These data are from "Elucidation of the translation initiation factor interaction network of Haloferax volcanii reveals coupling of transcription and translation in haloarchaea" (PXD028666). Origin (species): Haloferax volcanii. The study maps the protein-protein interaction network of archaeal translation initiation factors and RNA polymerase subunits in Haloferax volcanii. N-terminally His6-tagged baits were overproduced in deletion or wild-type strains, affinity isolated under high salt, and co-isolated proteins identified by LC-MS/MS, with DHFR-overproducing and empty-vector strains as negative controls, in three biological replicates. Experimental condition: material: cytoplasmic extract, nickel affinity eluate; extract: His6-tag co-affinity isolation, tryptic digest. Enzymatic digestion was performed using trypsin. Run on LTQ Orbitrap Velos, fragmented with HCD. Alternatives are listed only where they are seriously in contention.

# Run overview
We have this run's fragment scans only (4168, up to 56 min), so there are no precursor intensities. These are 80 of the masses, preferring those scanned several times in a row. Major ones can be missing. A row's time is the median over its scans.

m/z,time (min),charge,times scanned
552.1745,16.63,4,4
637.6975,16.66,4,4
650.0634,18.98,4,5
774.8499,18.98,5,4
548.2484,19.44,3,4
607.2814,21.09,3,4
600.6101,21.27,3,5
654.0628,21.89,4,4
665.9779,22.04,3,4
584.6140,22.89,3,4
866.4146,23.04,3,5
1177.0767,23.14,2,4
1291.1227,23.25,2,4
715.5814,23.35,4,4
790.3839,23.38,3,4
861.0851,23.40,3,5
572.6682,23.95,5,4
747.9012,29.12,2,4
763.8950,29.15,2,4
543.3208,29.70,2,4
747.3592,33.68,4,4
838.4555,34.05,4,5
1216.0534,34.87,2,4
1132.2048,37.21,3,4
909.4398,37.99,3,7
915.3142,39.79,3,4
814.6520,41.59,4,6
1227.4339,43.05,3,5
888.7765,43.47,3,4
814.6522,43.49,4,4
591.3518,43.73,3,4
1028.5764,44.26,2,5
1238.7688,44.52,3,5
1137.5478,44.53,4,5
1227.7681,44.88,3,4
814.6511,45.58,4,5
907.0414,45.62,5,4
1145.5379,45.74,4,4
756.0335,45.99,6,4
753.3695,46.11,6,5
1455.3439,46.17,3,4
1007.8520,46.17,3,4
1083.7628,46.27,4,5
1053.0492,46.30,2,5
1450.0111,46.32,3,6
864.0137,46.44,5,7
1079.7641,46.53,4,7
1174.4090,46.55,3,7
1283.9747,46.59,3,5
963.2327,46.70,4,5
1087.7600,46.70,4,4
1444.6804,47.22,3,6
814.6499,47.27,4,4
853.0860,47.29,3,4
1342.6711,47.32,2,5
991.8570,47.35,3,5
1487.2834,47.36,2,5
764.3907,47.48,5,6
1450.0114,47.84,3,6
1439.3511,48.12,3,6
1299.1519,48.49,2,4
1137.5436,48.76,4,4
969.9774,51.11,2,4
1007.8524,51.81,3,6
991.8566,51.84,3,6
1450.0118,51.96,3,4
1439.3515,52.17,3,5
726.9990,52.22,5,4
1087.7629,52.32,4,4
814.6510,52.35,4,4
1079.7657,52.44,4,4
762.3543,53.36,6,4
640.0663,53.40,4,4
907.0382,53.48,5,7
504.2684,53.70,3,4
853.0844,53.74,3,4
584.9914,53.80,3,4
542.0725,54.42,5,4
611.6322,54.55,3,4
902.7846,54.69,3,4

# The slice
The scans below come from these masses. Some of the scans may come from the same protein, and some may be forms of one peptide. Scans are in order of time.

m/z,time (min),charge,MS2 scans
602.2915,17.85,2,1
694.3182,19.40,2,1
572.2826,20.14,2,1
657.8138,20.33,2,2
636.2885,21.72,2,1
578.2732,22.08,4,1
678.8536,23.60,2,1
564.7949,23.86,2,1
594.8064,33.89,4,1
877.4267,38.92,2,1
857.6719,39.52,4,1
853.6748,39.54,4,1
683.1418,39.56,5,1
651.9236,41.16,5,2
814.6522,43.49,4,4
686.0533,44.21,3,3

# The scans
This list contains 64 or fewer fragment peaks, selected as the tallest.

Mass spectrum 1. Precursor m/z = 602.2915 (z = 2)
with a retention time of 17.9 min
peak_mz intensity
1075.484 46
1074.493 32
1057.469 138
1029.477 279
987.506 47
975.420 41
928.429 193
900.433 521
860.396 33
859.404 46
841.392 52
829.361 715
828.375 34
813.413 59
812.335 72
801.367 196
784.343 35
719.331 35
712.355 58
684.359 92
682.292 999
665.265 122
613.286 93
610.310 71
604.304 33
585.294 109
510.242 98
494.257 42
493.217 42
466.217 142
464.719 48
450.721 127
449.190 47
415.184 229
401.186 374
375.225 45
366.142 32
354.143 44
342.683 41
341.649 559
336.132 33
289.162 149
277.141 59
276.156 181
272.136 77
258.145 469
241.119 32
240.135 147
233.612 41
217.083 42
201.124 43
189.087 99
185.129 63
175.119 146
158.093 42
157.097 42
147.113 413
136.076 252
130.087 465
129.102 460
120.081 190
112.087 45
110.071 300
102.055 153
Best match: SEHRGDFVEK
Certainty: secure
Protein: Heme-binding protein (JK351_12795, A0A8T5CGM3)
Matched peaks:
* 102.055 = immonium E
* 110.071 = immonium H
* 112.087 = immonium R-NH3
* 120.081 = immonium F
* 129.102 = y1-H2O
* 130.087 = y1-NH3
* 147.113 = y1
* 189.087 = a2
* 217.083 = b2
* 258.145 = y2-H2O
* 276.156 = y2
* 336.132 = b3-H2O
* 341.649 = b6++
* 354.143 = b3
* 375.225 = y3
* 415.184 = b7++
* 464.719 = b8++
* 466.217 = HRGD internal
* 493.217 = b4-NH3
* 494.257 = y8++
* 510.242 = b4
* 665.265 = b6-NH3
* 682.292 = b6
* 801.367 = a7
* 812.335 = b7-NH3
* 829.361 = b7
* 900.433 = a8
* 928.429 = b8
* 987.506 = y8
* 1029.477 = a9
* 1057.469 = b9

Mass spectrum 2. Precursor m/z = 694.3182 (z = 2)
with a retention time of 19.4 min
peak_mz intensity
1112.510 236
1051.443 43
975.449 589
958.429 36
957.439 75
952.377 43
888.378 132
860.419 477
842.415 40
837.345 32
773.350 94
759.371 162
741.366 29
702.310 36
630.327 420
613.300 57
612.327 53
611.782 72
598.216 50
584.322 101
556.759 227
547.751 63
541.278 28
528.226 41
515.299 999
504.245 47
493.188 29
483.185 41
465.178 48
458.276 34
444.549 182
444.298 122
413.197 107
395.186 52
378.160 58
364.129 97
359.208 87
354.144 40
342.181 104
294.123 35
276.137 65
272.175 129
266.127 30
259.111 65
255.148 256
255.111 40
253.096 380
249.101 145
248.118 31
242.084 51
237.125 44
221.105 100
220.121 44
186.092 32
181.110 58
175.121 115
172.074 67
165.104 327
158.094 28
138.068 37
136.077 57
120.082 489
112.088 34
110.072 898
Best match: FQHDTEN[Deamidated]GVSPR
Certainty: secure
Protein: 2-oxoglutarate synthase subunit KorA (FQA18_12820, A0A558G938)
Matched peaks:
* 110.072 = immonium H
* 112.088 = immonium R-NH3
* 120.082 = immonium F
* 158.094 = y1-NH3
* 175.121 = y1
* 253.096 = HD internal
* 255.148 = y2-NH3
* 259.111 = b2-NH3
* 266.127 = QH internal
* 272.175 = y2
* 276.137 = b2
* 342.181 = y3-NH3
* 354.144 = HDT internal
* 359.208 = y3
* 395.186 = b3-H2O
* 413.197 = b3
* 458.276 = y4
* 483.185 = HDTE internal
* 515.299 = y5
* 528.226 = b4
* 547.751 = y10-H2O++
* 556.759 = y10++
* 611.782 = y11-H2O++
* 613.300 = y6-NH3
* 630.327 = y6
* 741.366 = y7-H2O
* 759.371 = y7
* 842.415 = y8-H2O
* 860.419 = y8
* 957.439 = y9-H2O
* 958.429 = y9-NH3
* 975.449 = y9
* 1112.510 = y10

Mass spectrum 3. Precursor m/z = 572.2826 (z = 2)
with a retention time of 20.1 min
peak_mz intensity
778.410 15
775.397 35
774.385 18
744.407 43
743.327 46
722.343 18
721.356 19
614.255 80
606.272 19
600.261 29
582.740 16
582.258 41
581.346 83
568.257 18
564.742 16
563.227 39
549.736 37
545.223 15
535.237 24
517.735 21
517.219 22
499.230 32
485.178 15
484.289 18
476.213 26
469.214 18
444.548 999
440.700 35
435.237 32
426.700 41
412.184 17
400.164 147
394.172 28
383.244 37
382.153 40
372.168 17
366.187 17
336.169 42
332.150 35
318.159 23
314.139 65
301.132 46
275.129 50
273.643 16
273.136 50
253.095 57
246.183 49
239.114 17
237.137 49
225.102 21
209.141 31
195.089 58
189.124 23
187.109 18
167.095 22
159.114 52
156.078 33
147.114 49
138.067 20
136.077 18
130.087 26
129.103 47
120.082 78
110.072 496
Best match: FDHYPTHVK
Certainty: secure
Protein: Heme-binding protein (JK351_12795, A0A8T5CGM3)
Matched peaks:
* 110.072 = immonium H
* 120.082 = immonium F
* 129.103 = y1-H2O
* 130.087 = y1-NH3
* 136.077 = immonium Y
* 147.114 = y1
* 246.183 = y2
* 318.159 = PTH-H2O internal
* 336.169 = PTH internal
* 372.168 = a3
* 382.153 = b3-H2O
* 383.244 = y3
* 400.164 = b3
* 435.237 = PTHV internal
* 440.700 = b7-H2O++
* 484.289 = y4
* 499.230 = b8++
* 535.237 = a4
* 545.223 = b4-H2O
* 563.227 = b4
* 581.346 = y5
* 743.327 = b6-H2O
* 744.407 = y6

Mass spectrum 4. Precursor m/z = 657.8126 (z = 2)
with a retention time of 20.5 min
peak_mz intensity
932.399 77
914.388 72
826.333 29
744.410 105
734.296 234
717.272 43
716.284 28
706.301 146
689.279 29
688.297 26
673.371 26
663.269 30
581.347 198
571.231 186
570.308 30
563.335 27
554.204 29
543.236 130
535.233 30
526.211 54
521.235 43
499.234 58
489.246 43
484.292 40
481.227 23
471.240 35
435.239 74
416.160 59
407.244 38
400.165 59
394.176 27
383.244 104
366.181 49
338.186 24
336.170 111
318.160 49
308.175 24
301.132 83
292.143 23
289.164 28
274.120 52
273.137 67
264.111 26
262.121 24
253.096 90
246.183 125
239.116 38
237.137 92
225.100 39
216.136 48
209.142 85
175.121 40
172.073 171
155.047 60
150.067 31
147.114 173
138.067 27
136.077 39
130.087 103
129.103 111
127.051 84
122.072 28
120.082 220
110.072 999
Compared with scan 3, this peptide measures about 171.06 Da heavier. Shared peaks include that scan's y1, y2, y3, y4, y5 and y6. Shifted by that mass: that scan's b3 to 571.231 (b5 here), b4 to 734.296 (b6 here).
Best match: GNFDHYPTHVK
Certainty: secure
Protein: Heme-binding protein (JK351_12795, A0A8T5CGM3)
Matched peaks:
* 110.072 = immonium H
* 120.082 = immonium F
* 129.103 = y1-H2O
* 130.087 = y1-NH3
* 136.077 = immonium Y
* 147.114 = y1
* 155.047 = b2-NH3
* 172.073 = b2
* 209.142 = HV-CO internal
* 225.100 = DH-CO internal
* 237.137 = HV internal
* 239.116 = TH internal
* 246.183 = y2
* 253.096 = DH internal
* 262.121 = NF internal
* 301.132 = b3-H2O
* 318.160 = PTH-H2O internal
* 336.170 = PTH internal
* 338.186 = THV internal
* 383.244 = y3
* 400.165 = FDH internal
* 416.160 = b4-H2O
* 435.239 = PTHV internal
* 484.292 = y4
* 499.234 = HYPT internal
* 535.233 = b9++
* 543.236 = a5
* 554.204 = b5-NH3
* 563.335 = y5-H2O
* 571.231 = b5
* 581.347 = y5
* 706.301 = a6
* 716.284 = b6-H2O
* 717.272 = b6-NH3
* 734.296 = b6
* 744.410 = y6
* 914.388 = b8-H2O
* 932.399 = b8

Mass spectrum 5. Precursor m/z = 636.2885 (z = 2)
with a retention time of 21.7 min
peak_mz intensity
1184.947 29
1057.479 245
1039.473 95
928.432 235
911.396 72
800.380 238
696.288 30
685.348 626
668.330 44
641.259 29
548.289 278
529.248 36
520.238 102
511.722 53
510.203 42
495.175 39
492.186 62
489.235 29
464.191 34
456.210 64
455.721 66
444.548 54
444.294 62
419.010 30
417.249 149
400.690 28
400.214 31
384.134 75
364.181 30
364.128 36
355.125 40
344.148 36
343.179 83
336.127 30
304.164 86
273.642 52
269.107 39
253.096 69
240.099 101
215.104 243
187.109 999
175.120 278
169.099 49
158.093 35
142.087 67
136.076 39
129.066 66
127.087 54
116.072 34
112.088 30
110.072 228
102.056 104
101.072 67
Best match: DVEQDHMLER
Certainty: secure
Protein: Small ribosomal subunit protein eS24 (rps24e, A0A558GF31)
Matched peaks:
* 101.072 = immonium Q
* 102.056 = immonium E
* 110.072 = immonium H
* 112.088 = immonium R-NH3
* 158.093 = y1-NH3
* 175.120 = y1
* 187.109 = a2
* 215.104 = b2
* 253.096 = DH internal
* 269.107 = HM internal
* 304.164 = y2
* 343.179 = y5++
* 344.148 = b3
* 384.134 = DHM internal
* 400.690 = y6++
* 417.249 = y3
* 455.721 = y7-H2O++
* 456.210 = y7-NH3++
* 520.238 = y8-H2O++
* 529.248 = y8++
* 548.289 = y4
* 668.330 = y5-NH3
* 685.348 = y5
* 800.380 = y6
* 928.432 = y7
* 1039.473 = y8-H2O
* 1057.479 = y8

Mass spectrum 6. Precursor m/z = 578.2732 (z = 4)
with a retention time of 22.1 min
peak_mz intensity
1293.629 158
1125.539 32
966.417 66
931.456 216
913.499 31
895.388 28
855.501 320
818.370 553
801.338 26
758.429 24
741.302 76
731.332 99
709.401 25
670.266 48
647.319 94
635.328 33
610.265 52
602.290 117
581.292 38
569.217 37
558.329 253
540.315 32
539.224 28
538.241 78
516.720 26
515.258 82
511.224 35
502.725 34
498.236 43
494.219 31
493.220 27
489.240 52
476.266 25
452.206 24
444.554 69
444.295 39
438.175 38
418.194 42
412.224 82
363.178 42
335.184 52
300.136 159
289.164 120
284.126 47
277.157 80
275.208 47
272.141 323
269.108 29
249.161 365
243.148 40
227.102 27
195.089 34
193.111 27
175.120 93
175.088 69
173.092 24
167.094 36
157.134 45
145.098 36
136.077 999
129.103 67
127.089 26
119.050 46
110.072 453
Best match: YLATGNEHMPAGHISESPENR
Certainty: probable
Protein: 2-oxoglutarate synthase subunit KorA (FQA18_12820, A0A558G938)
Matched peaks:
* 110.072 = immonium H
* 136.077 = immonium Y
* 145.098 = AT-CO internal
* 167.094 = GH-CO internal
* 173.092 = AT internal
* 175.120 = y1
* 195.089 = GH internal
* 227.102 = PE internal
* 249.161 = a2
* 269.108 = HM internal
* 272.141 = y2-NH3
* 277.157 = b2
* 289.164 = y2
* 363.178 = PAGH internal
* 438.175 = GNEH internal
* 476.266 = PAGHI internal
* 498.236 = b14+++
* 515.258 = y4
* 602.290 = y5
* 647.319 = y12++
* 731.332 = y6
* 801.338 = y7-NH3
* 818.370 = y7
* 931.456 = y8
* 1125.539 = y10
* 1293.629 = y12

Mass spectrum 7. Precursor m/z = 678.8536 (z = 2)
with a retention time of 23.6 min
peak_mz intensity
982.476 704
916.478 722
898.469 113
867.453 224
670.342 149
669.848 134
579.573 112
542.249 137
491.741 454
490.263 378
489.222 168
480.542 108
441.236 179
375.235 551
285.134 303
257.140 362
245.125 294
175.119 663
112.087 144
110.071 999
Best match: HFRPTLDDISR
Certainty: secure
Protein: Heme-binding protein (JK351_12795, A0A8T5CGM3)
Matched peaks:
* 110.071 = immonium H
* 112.087 = immonium R-NH3
* 175.119 = y1
* 245.125 = y2-NH3
* 257.140 = a2
* 285.134 = b2
* 375.235 = y3
* 441.236 = b3
* 490.263 = y4
* 491.741 = b8++
* 542.249 = PTLDD internal
* 669.848 = parent-H2O++
* 670.342 = parent-NH3++
* 867.453 = b7
* 898.469 = y8-H2O
* 916.478 = y8
* 982.476 = b8

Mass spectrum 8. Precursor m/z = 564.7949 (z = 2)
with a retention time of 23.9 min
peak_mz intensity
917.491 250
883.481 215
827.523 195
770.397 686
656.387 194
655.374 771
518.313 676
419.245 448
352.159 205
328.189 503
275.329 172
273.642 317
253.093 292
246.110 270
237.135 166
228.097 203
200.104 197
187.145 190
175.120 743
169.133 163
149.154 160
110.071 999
Best match: SGTLDHVMIR
Certainty: secure
Protein: Glyoxalase (FQA18_11625, A0A6C0UPU6)
Matched peaks:
* 110.071 = immonium H
* 175.120 = y1
* 228.097 = b3-H2O
* 237.135 = HV internal
* 246.110 = b3
* 253.093 = DH internal
* 328.189 = y5++
* 419.245 = y3
* 518.313 = y4
* 655.374 = y5
* 770.397 = y6
* 883.481 = y7

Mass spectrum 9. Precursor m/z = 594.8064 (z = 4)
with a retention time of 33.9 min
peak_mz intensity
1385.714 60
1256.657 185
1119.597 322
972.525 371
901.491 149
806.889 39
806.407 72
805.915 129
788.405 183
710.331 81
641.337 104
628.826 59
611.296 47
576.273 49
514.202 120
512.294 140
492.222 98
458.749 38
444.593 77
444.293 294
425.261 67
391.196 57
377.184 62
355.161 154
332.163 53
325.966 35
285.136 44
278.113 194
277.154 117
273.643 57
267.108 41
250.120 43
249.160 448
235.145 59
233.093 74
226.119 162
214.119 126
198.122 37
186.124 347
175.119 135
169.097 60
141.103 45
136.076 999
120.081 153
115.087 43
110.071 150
Best match: IYNVYLPQEHFALFESHLR
Certainty: secure
Protein: Deoxyhypusine synthase (JK351_15705, A0A8T5CR17)
Matched peaks:
* 110.071 = immonium H
* 120.081 = immonium F
* 136.076 = immonium Y
* 175.119 = y1
* 186.124 = NV-CO internal
* 198.122 = PQ-CO internal
* 214.119 = NV internal
* 226.119 = PQ internal
* 249.160 = a2
* 250.120 = YN-CO internal
* 267.108 = EH internal
* 277.154 = b2
* 278.113 = YN internal
* 285.136 = HF internal
* 355.161 = PQE internal
* 377.184 = YNV internal
* 391.196 = b3
* 425.261 = y3
* 492.222 = PQEH internal
* 512.294 = y4
* 628.826 = y10++
* 641.337 = y5
* 788.405 = y6
* 805.915 = y13++
* 901.491 = y7
* 972.525 = y8
* 1119.597 = y9
* 1256.657 = y10
* 1385.714 = y11

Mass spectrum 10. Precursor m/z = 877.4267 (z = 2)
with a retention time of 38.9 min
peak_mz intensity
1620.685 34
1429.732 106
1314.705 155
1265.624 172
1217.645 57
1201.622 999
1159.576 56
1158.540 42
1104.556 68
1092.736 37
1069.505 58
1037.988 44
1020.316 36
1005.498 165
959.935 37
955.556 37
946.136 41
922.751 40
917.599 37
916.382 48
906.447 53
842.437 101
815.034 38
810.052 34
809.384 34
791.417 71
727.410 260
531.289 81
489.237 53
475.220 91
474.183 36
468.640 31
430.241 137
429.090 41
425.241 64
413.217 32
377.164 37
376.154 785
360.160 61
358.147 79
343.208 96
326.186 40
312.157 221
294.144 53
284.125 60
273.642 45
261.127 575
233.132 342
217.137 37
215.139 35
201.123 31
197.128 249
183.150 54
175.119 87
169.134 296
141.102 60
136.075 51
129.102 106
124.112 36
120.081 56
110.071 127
Best match: M[Oxidation]LDLPVYDLM[Oxidation]TSPAR
Certainty: secure
Protein: CBS domain-containing protein (FQA18_03875, A0A558GDP7)
Matched peaks:
* 136.075 = immonium Y
* 175.119 = y1
* 197.128 = b2-CH4SO
* 233.132 = a2
* 261.127 = b2
* 312.157 = b3-CH4SO
* 326.186 = y3-NH3
* 343.208 = y3
* 358.147 = b3-H2O
* 376.154 = b3
* 413.217 = y4-NH3
* 425.241 = b4-CH4SO
* 430.241 = y4
* 475.220 = PVYD internal
* 489.237 = b4
* 531.289 = y5
* 727.410 = y7-CH4SO
* 791.417 = y7
* 842.437 = y8-CH4SO
* 906.447 = y8
* 1005.498 = y9-CH4SO
* 1069.505 = y9
* 1159.576 = b10-CH4SO
* 1201.622 = y11-CH4SO
* 1265.624 = y11
* 1314.705 = y12-CH4SO
* 1429.732 = y13-CH4SO

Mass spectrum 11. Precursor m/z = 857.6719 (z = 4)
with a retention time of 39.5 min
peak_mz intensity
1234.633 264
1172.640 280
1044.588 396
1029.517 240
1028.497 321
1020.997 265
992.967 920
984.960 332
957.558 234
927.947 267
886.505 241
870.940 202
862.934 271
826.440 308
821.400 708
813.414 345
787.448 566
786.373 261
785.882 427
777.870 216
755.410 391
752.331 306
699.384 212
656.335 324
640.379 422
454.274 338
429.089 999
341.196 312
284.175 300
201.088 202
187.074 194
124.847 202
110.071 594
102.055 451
Best match: RAIEEGVAYLDAH[Oxidation]EAVEDAEAGASAVFSVLGHK
Certainty: favoured
Protein: Heme-binding protein (JK351_12795, A0A8T5CGM3), if the peptide is right
Matched peaks:
* 102.055 = immonium E
* 110.071 = immonium H
* 187.074 = EG internal
* 201.088 = EA internal
* 284.175 = y2
* 341.196 = y3
* 454.274 = y4
* 640.379 = y6
* 656.335 = b6
* 755.410 = b7
* 785.882 = b14++
* 787.448 = y7
* 821.400 = b15++
* 826.440 = b8
* 870.940 = b16++
* 886.505 = y8
* 957.558 = y9
* 992.967 = b18++
* 1028.497 = b19++
* 1044.588 = y10
* 1172.640 = y12

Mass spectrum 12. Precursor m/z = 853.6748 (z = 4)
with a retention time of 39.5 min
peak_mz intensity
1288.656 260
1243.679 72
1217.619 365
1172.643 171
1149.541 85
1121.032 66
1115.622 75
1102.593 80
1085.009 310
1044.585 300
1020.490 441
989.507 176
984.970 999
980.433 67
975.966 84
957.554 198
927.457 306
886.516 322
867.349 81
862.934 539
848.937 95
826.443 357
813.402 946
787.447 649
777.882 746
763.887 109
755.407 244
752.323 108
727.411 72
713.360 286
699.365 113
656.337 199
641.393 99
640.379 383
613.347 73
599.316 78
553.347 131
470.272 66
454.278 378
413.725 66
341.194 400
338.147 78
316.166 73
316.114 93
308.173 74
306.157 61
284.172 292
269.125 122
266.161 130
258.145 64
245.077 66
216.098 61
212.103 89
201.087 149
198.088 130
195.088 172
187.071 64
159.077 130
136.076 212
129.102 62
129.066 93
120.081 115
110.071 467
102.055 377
Best match: RAIEEGVAYLDAHEAVEDAEAGASAVFSVLGHK
Certainty: secure
Protein: Heme-binding protein (JK351_12795, A0A8T5CGM3)
Matched peaks:
* 102.055 = immonium E
* 110.071 = immonium H
* 120.081 = immonium F
* 129.066 = AG internal
* 129.102 = y1-H2O
* 136.076 = immonium Y
* 159.077 = AS internal
* 187.071 = EG internal
* 195.088 = GH internal
* 198.088 = GAS-H2O internal
* 201.087 = EA internal
* 216.098 = GAS internal
* 245.077 = ED internal
* 258.145 = SAV internal
* 266.161 = y2-H2O
* 284.172 = y2
* 308.173 = LGH internal
* 316.114 = EEG internal
* 338.147 = AHE internal
* 341.194 = y3
* 413.725 = b8++
* 454.278 = y4
* 470.272 = b4
* 553.347 = y5
* 599.316 = b5
* 640.379 = y6
* 656.337 = b6
* 713.360 = b13++
* 727.411 = a7
* 755.407 = b7
* 777.882 = b14++
* 787.447 = y7
* 813.402 = b15++
* 826.443 = b8
* 862.934 = b16++
* 886.516 = y8
* 927.457 = b17++
* 957.554 = y9
* 975.966 = b18-H2O++
* 984.970 = b18++
* 989.507 = b9
* 1020.490 = b19++
* 1044.585 = y10
* 1085.009 = b20++
* 1102.593 = b10
* 1115.622 = y11
* 1172.643 = y12
* 1217.619 = b11
* 1243.679 = y13
* 1288.656 = b12

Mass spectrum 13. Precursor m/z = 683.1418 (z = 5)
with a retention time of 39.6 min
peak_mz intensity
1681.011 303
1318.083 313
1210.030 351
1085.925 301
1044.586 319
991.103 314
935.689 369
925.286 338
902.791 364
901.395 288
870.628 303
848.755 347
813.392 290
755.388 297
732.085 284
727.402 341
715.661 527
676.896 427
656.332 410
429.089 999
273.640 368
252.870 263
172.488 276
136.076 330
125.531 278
The same neutral mass as scan 12, in a different charge state and at about the same time. Shared peaks include that scan's b6, b15++ and y10.
Best match: RAIEEGVAYLDAHEAVEDAEAGASAVFSVLGHK
Certainty: uncertain
Protein: Heme-binding protein (JK351_12795, A0A8T5CGM3), if the peptide is right
Matched peaks:
* 136.076 = immonium Y
* 656.332 = b6
* 813.392 = b15++
* 1044.586 = y10

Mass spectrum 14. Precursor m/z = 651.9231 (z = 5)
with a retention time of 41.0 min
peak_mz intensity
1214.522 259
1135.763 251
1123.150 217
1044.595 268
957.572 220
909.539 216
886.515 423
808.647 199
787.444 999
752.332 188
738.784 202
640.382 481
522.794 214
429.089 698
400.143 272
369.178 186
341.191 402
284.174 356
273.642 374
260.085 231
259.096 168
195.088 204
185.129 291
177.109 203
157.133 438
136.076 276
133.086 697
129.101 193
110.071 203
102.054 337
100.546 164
Against scan 12, the neutral mass is about 156.09 Da lighter. The peaks in common include scan 12's y2, y3, y6, y7, y8 and y10.
Best match: AIEEGVAYLDAHEAVEDAEAGASAVFSVLGHK
Certainty: uncertain
Protein: Heme-binding protein (JK351_12795, A0A8T5CGM3), if the peptide is right
Matched peaks:
* 102.054 = immonium E
* 110.071 = immonium H
* 129.101 = y1-H2O
* 136.076 = immonium Y
* 157.133 = a2
* 185.129 = b2
* 195.088 = GH internal
* 284.174 = y2
* 341.191 = y3
* 522.794 = y10++
* 640.382 = y6
* 787.444 = y7
* 886.515 = y8
* 1044.595 = y10

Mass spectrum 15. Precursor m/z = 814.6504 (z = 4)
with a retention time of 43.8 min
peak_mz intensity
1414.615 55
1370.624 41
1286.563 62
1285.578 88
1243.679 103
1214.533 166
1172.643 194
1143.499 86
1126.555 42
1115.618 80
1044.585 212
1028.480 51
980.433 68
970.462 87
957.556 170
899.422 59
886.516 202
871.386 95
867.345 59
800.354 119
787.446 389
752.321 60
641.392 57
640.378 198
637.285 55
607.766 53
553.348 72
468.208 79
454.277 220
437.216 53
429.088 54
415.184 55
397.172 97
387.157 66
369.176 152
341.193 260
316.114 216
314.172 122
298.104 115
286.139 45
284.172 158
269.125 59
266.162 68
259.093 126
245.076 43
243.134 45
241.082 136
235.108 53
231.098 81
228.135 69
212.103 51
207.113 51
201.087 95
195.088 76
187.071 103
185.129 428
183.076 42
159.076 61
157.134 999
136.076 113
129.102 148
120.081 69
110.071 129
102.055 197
Against scan 12, this peptide measures about 156.10 Da lighter. The peaks in common include scan 12's y6, y7, y8, y9, y10, y11, y12 and y13. Moved by the same mass: that scan's b4 to 314.172 (b3 here).
Best match: AIEEGVAYLDAHEAVEDAEAGASAVFSVLGHK
Certainty: probable
Protein: Heme-binding protein (JK351_12795, A0A8T5CGM3)
Matched peaks:
* 102.055 = immonium E
* 110.071 = immonium H
* 120.081 = immonium F
* 129.102 = y1-H2O
* 136.076 = immonium Y
* 157.134 = a2
* 159.076 = AS internal
* 183.076 = EA-H2O internal
* 185.129 = b2
* 187.071 = EG internal
* 195.088 = GH internal
* 201.087 = EA internal
* 207.113 = AY-CO internal
* 228.135 = GVA internal
* 231.098 = EE-CO internal
* 235.108 = AY internal
* 241.082 = EE-H2O internal
* 243.134 = IE internal
* 245.076 = ED internal
* 259.093 = EE internal
* 266.162 = y2-H2O
* 284.172 = y2
* 286.139 = EGV internal
* 298.104 = EEG-H2O internal
* 314.172 = b3
* 316.114 = EEG internal
* 341.193 = y3
* 415.184 = EEGV internal
* 437.216 = LDAH internal
* 454.277 = y4
* 553.348 = y5
* 640.378 = y6
* 787.446 = y7
* 886.516 = y8
* 957.556 = y9
* 1044.585 = y10
* 1115.618 = y11
* 1172.643 = y12
* 1243.679 = y13

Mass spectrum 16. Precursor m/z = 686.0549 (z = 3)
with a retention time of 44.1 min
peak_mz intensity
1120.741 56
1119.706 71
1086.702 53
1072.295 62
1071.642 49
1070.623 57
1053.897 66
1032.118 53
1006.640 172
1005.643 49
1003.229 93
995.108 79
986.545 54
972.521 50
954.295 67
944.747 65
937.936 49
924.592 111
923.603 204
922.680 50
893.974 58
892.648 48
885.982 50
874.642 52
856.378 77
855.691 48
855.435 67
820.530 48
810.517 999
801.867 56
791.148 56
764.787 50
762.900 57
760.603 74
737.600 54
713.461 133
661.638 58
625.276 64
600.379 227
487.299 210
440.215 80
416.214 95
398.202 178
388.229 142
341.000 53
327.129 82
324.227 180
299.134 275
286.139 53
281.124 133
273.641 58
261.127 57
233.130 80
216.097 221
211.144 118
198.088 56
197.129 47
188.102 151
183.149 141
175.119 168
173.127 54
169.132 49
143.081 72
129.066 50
Best match: NTTVLGDATIM[Oxidation]LPLLVAAAR
Certainty: secure
Protein: Deoxyhypusine synthase (JK351_15705, A0A8T5CR17)
Matched peaks:
* 143.081 = AA internal
* 175.119 = y1
* 183.149 = LP-CO internal
* 188.102 = a2
* 198.088 = b2-H2O
* 211.144 = LP internal
* 216.097 = b2
* 233.130 = IM[Oxidation]-CO internal
* 261.127 = IM[Oxidation] internal
* 286.139 = LGD internal
* 299.134 = b3-H2O
* 324.227 = LPL internal
* 388.229 = y4
* 398.202 = b4-H2O
* 416.214 = b4
* 487.299 = y5
* 600.379 = y6
* 713.461 = y7
* 810.517 = y8
* 923.603 = y9
* 1006.640 = y10-CH4SO
* 1070.623 = y10

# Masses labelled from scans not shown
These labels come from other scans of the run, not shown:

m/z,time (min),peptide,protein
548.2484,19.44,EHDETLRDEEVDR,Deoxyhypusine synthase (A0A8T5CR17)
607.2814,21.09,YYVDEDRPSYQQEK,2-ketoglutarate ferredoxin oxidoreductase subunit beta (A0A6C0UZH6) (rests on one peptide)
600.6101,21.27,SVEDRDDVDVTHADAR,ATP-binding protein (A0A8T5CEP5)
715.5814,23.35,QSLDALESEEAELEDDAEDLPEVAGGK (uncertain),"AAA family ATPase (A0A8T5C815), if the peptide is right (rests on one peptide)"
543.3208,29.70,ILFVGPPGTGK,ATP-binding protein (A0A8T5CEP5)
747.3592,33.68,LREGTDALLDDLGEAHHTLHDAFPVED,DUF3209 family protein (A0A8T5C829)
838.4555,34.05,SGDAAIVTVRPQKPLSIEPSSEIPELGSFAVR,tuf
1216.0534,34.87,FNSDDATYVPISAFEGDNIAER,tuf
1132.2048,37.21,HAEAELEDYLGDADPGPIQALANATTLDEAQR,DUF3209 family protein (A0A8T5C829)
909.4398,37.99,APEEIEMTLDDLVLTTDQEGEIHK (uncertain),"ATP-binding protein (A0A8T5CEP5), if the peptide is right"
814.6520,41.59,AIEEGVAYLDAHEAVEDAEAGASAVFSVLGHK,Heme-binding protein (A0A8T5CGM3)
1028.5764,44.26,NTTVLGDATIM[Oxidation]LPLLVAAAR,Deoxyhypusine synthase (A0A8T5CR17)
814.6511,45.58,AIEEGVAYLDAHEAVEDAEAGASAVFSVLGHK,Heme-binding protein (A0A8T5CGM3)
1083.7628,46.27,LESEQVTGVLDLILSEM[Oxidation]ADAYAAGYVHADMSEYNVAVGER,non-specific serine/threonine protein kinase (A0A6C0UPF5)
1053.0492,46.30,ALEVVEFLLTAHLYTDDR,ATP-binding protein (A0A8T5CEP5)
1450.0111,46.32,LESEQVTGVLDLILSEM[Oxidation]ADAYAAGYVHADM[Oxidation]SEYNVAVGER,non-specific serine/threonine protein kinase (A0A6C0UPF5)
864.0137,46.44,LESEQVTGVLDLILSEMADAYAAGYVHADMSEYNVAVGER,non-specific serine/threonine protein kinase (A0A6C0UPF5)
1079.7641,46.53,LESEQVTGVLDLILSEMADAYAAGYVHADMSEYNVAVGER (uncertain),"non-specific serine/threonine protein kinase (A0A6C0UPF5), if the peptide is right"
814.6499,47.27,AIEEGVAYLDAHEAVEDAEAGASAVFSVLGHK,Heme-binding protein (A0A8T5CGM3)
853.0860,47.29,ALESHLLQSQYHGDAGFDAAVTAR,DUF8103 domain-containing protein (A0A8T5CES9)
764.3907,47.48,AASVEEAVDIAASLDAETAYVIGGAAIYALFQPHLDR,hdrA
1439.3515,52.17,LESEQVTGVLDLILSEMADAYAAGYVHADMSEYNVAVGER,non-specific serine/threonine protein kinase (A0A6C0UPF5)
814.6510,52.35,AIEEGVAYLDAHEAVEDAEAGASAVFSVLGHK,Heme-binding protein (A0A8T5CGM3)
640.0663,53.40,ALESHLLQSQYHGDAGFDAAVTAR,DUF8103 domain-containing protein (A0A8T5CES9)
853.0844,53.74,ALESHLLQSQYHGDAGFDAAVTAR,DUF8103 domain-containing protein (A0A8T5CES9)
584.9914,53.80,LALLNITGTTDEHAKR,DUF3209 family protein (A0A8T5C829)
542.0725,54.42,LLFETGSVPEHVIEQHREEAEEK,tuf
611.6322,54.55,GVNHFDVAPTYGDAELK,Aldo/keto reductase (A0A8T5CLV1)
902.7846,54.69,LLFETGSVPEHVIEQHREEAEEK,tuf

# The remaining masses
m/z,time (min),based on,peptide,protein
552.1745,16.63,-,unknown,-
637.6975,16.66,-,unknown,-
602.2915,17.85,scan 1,SEHRGDFVEK,Heme-binding protein (A0A8T5CGM3)
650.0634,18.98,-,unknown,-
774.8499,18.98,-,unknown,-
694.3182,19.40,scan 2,FQHDTEN[Deamidated]GVSPR,2-oxoglutarate synthase subunit KorA (A0A558G938)
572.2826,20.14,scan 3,FDHYPTHVK,Heme-binding protein (A0A8T5CGM3)
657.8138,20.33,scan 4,GNFDHYPTHVK,Heme-binding protein (A0A8T5CGM3)
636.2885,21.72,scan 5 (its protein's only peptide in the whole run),DVEQDHMLER,rps24e (rests on one peptide)
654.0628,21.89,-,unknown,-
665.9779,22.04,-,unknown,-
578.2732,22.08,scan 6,YLATGNEHMPAGHISESPENR,2-oxoglutarate synthase subunit KorA (A0A558G938)
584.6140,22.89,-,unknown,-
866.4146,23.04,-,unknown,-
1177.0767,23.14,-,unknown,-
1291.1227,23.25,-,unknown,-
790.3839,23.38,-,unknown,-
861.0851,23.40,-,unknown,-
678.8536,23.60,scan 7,HFRPTLDDISR,Heme-binding protein (A0A8T5CGM3)
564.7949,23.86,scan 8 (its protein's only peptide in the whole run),SGTLDHVMIR,Glyoxalase (A0A6C0UPU6) (rests on one peptide)
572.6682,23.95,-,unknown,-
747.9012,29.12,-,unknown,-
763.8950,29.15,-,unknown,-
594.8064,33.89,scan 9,IYNVYLPQEHFALFESHLR,Deoxyhypusine synthase (A0A8T5CR17)
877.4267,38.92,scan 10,M[Oxidation]LDLPVYDLM[Oxidation]TSPAR,CBS domain-containing protein (A0A558GDP7)
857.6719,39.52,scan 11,RAIEEGVAYLDAH[Oxidation]EAVEDAEAGASAVFSVLGHK (uncertain),"Heme-binding protein (A0A8T5CGM3), if the peptide is right"
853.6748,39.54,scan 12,RAIEEGVAYLDAHEAVEDAEAGASAVFSVLGHK,Heme-binding protein (A0A8T5CGM3)
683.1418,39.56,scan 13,RAIEEGVAYLDAHEAVEDAEAGASAVFSVLGHK (uncertain),"Heme-binding protein (A0A8T5CGM3), if the peptide is right"
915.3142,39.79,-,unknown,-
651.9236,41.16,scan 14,AIEEGVAYLDAHEAVEDAEAGASAVFSVLGHK (uncertain),"Heme-binding protein (A0A8T5CGM3), if the peptide is right"
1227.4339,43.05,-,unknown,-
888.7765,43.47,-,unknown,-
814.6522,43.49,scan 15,AIEEGVAYLDAHEAVEDAEAGASAVFSVLGHK,Heme-binding protein (A0A8T5CGM3)
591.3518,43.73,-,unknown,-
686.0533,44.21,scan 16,NTTVLGDATIM[Oxidation]LPLLVAAAR,Deoxyhypusine synthase (A0A8T5CR17)
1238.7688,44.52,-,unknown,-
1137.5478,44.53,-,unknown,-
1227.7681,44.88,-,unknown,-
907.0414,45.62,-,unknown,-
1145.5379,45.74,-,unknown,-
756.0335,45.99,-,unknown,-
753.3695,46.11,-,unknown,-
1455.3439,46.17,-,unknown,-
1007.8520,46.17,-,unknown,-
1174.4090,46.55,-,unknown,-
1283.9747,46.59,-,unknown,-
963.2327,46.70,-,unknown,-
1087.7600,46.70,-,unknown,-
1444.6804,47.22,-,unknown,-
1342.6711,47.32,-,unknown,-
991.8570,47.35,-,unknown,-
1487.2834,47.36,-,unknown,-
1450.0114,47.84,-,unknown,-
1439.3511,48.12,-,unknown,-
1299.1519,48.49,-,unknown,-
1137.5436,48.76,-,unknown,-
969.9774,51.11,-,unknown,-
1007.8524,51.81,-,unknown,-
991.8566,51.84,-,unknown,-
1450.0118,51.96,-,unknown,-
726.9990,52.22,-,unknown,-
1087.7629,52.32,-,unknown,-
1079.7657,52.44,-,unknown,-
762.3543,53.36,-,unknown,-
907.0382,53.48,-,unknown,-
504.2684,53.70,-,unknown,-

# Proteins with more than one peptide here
- Scans 1, 3, 4, 7, 12 and 15: 6 peptides of Heme-binding protein (JK351_12795, A0A8T5CGM3). These scans cover residues 35-67, 74-84, 353-363 and 421-430 of its 501 residues. Scans 11, 13 and 14 may belong here too.
- Scans 2 and 6: 2 peptides of 2-oxoglutarate synthase subunit KorA (FQA18_12820, A0A558G938). These scans cover residues 434-445 and 455-475 of its 631 residues.
- Scans 9 and 16: 2 peptides of Deoxyhypusine synthase (JK351_15705, A0A8T5CR17). These scans cover residues 161-179 and 336-355 of its 359 residues.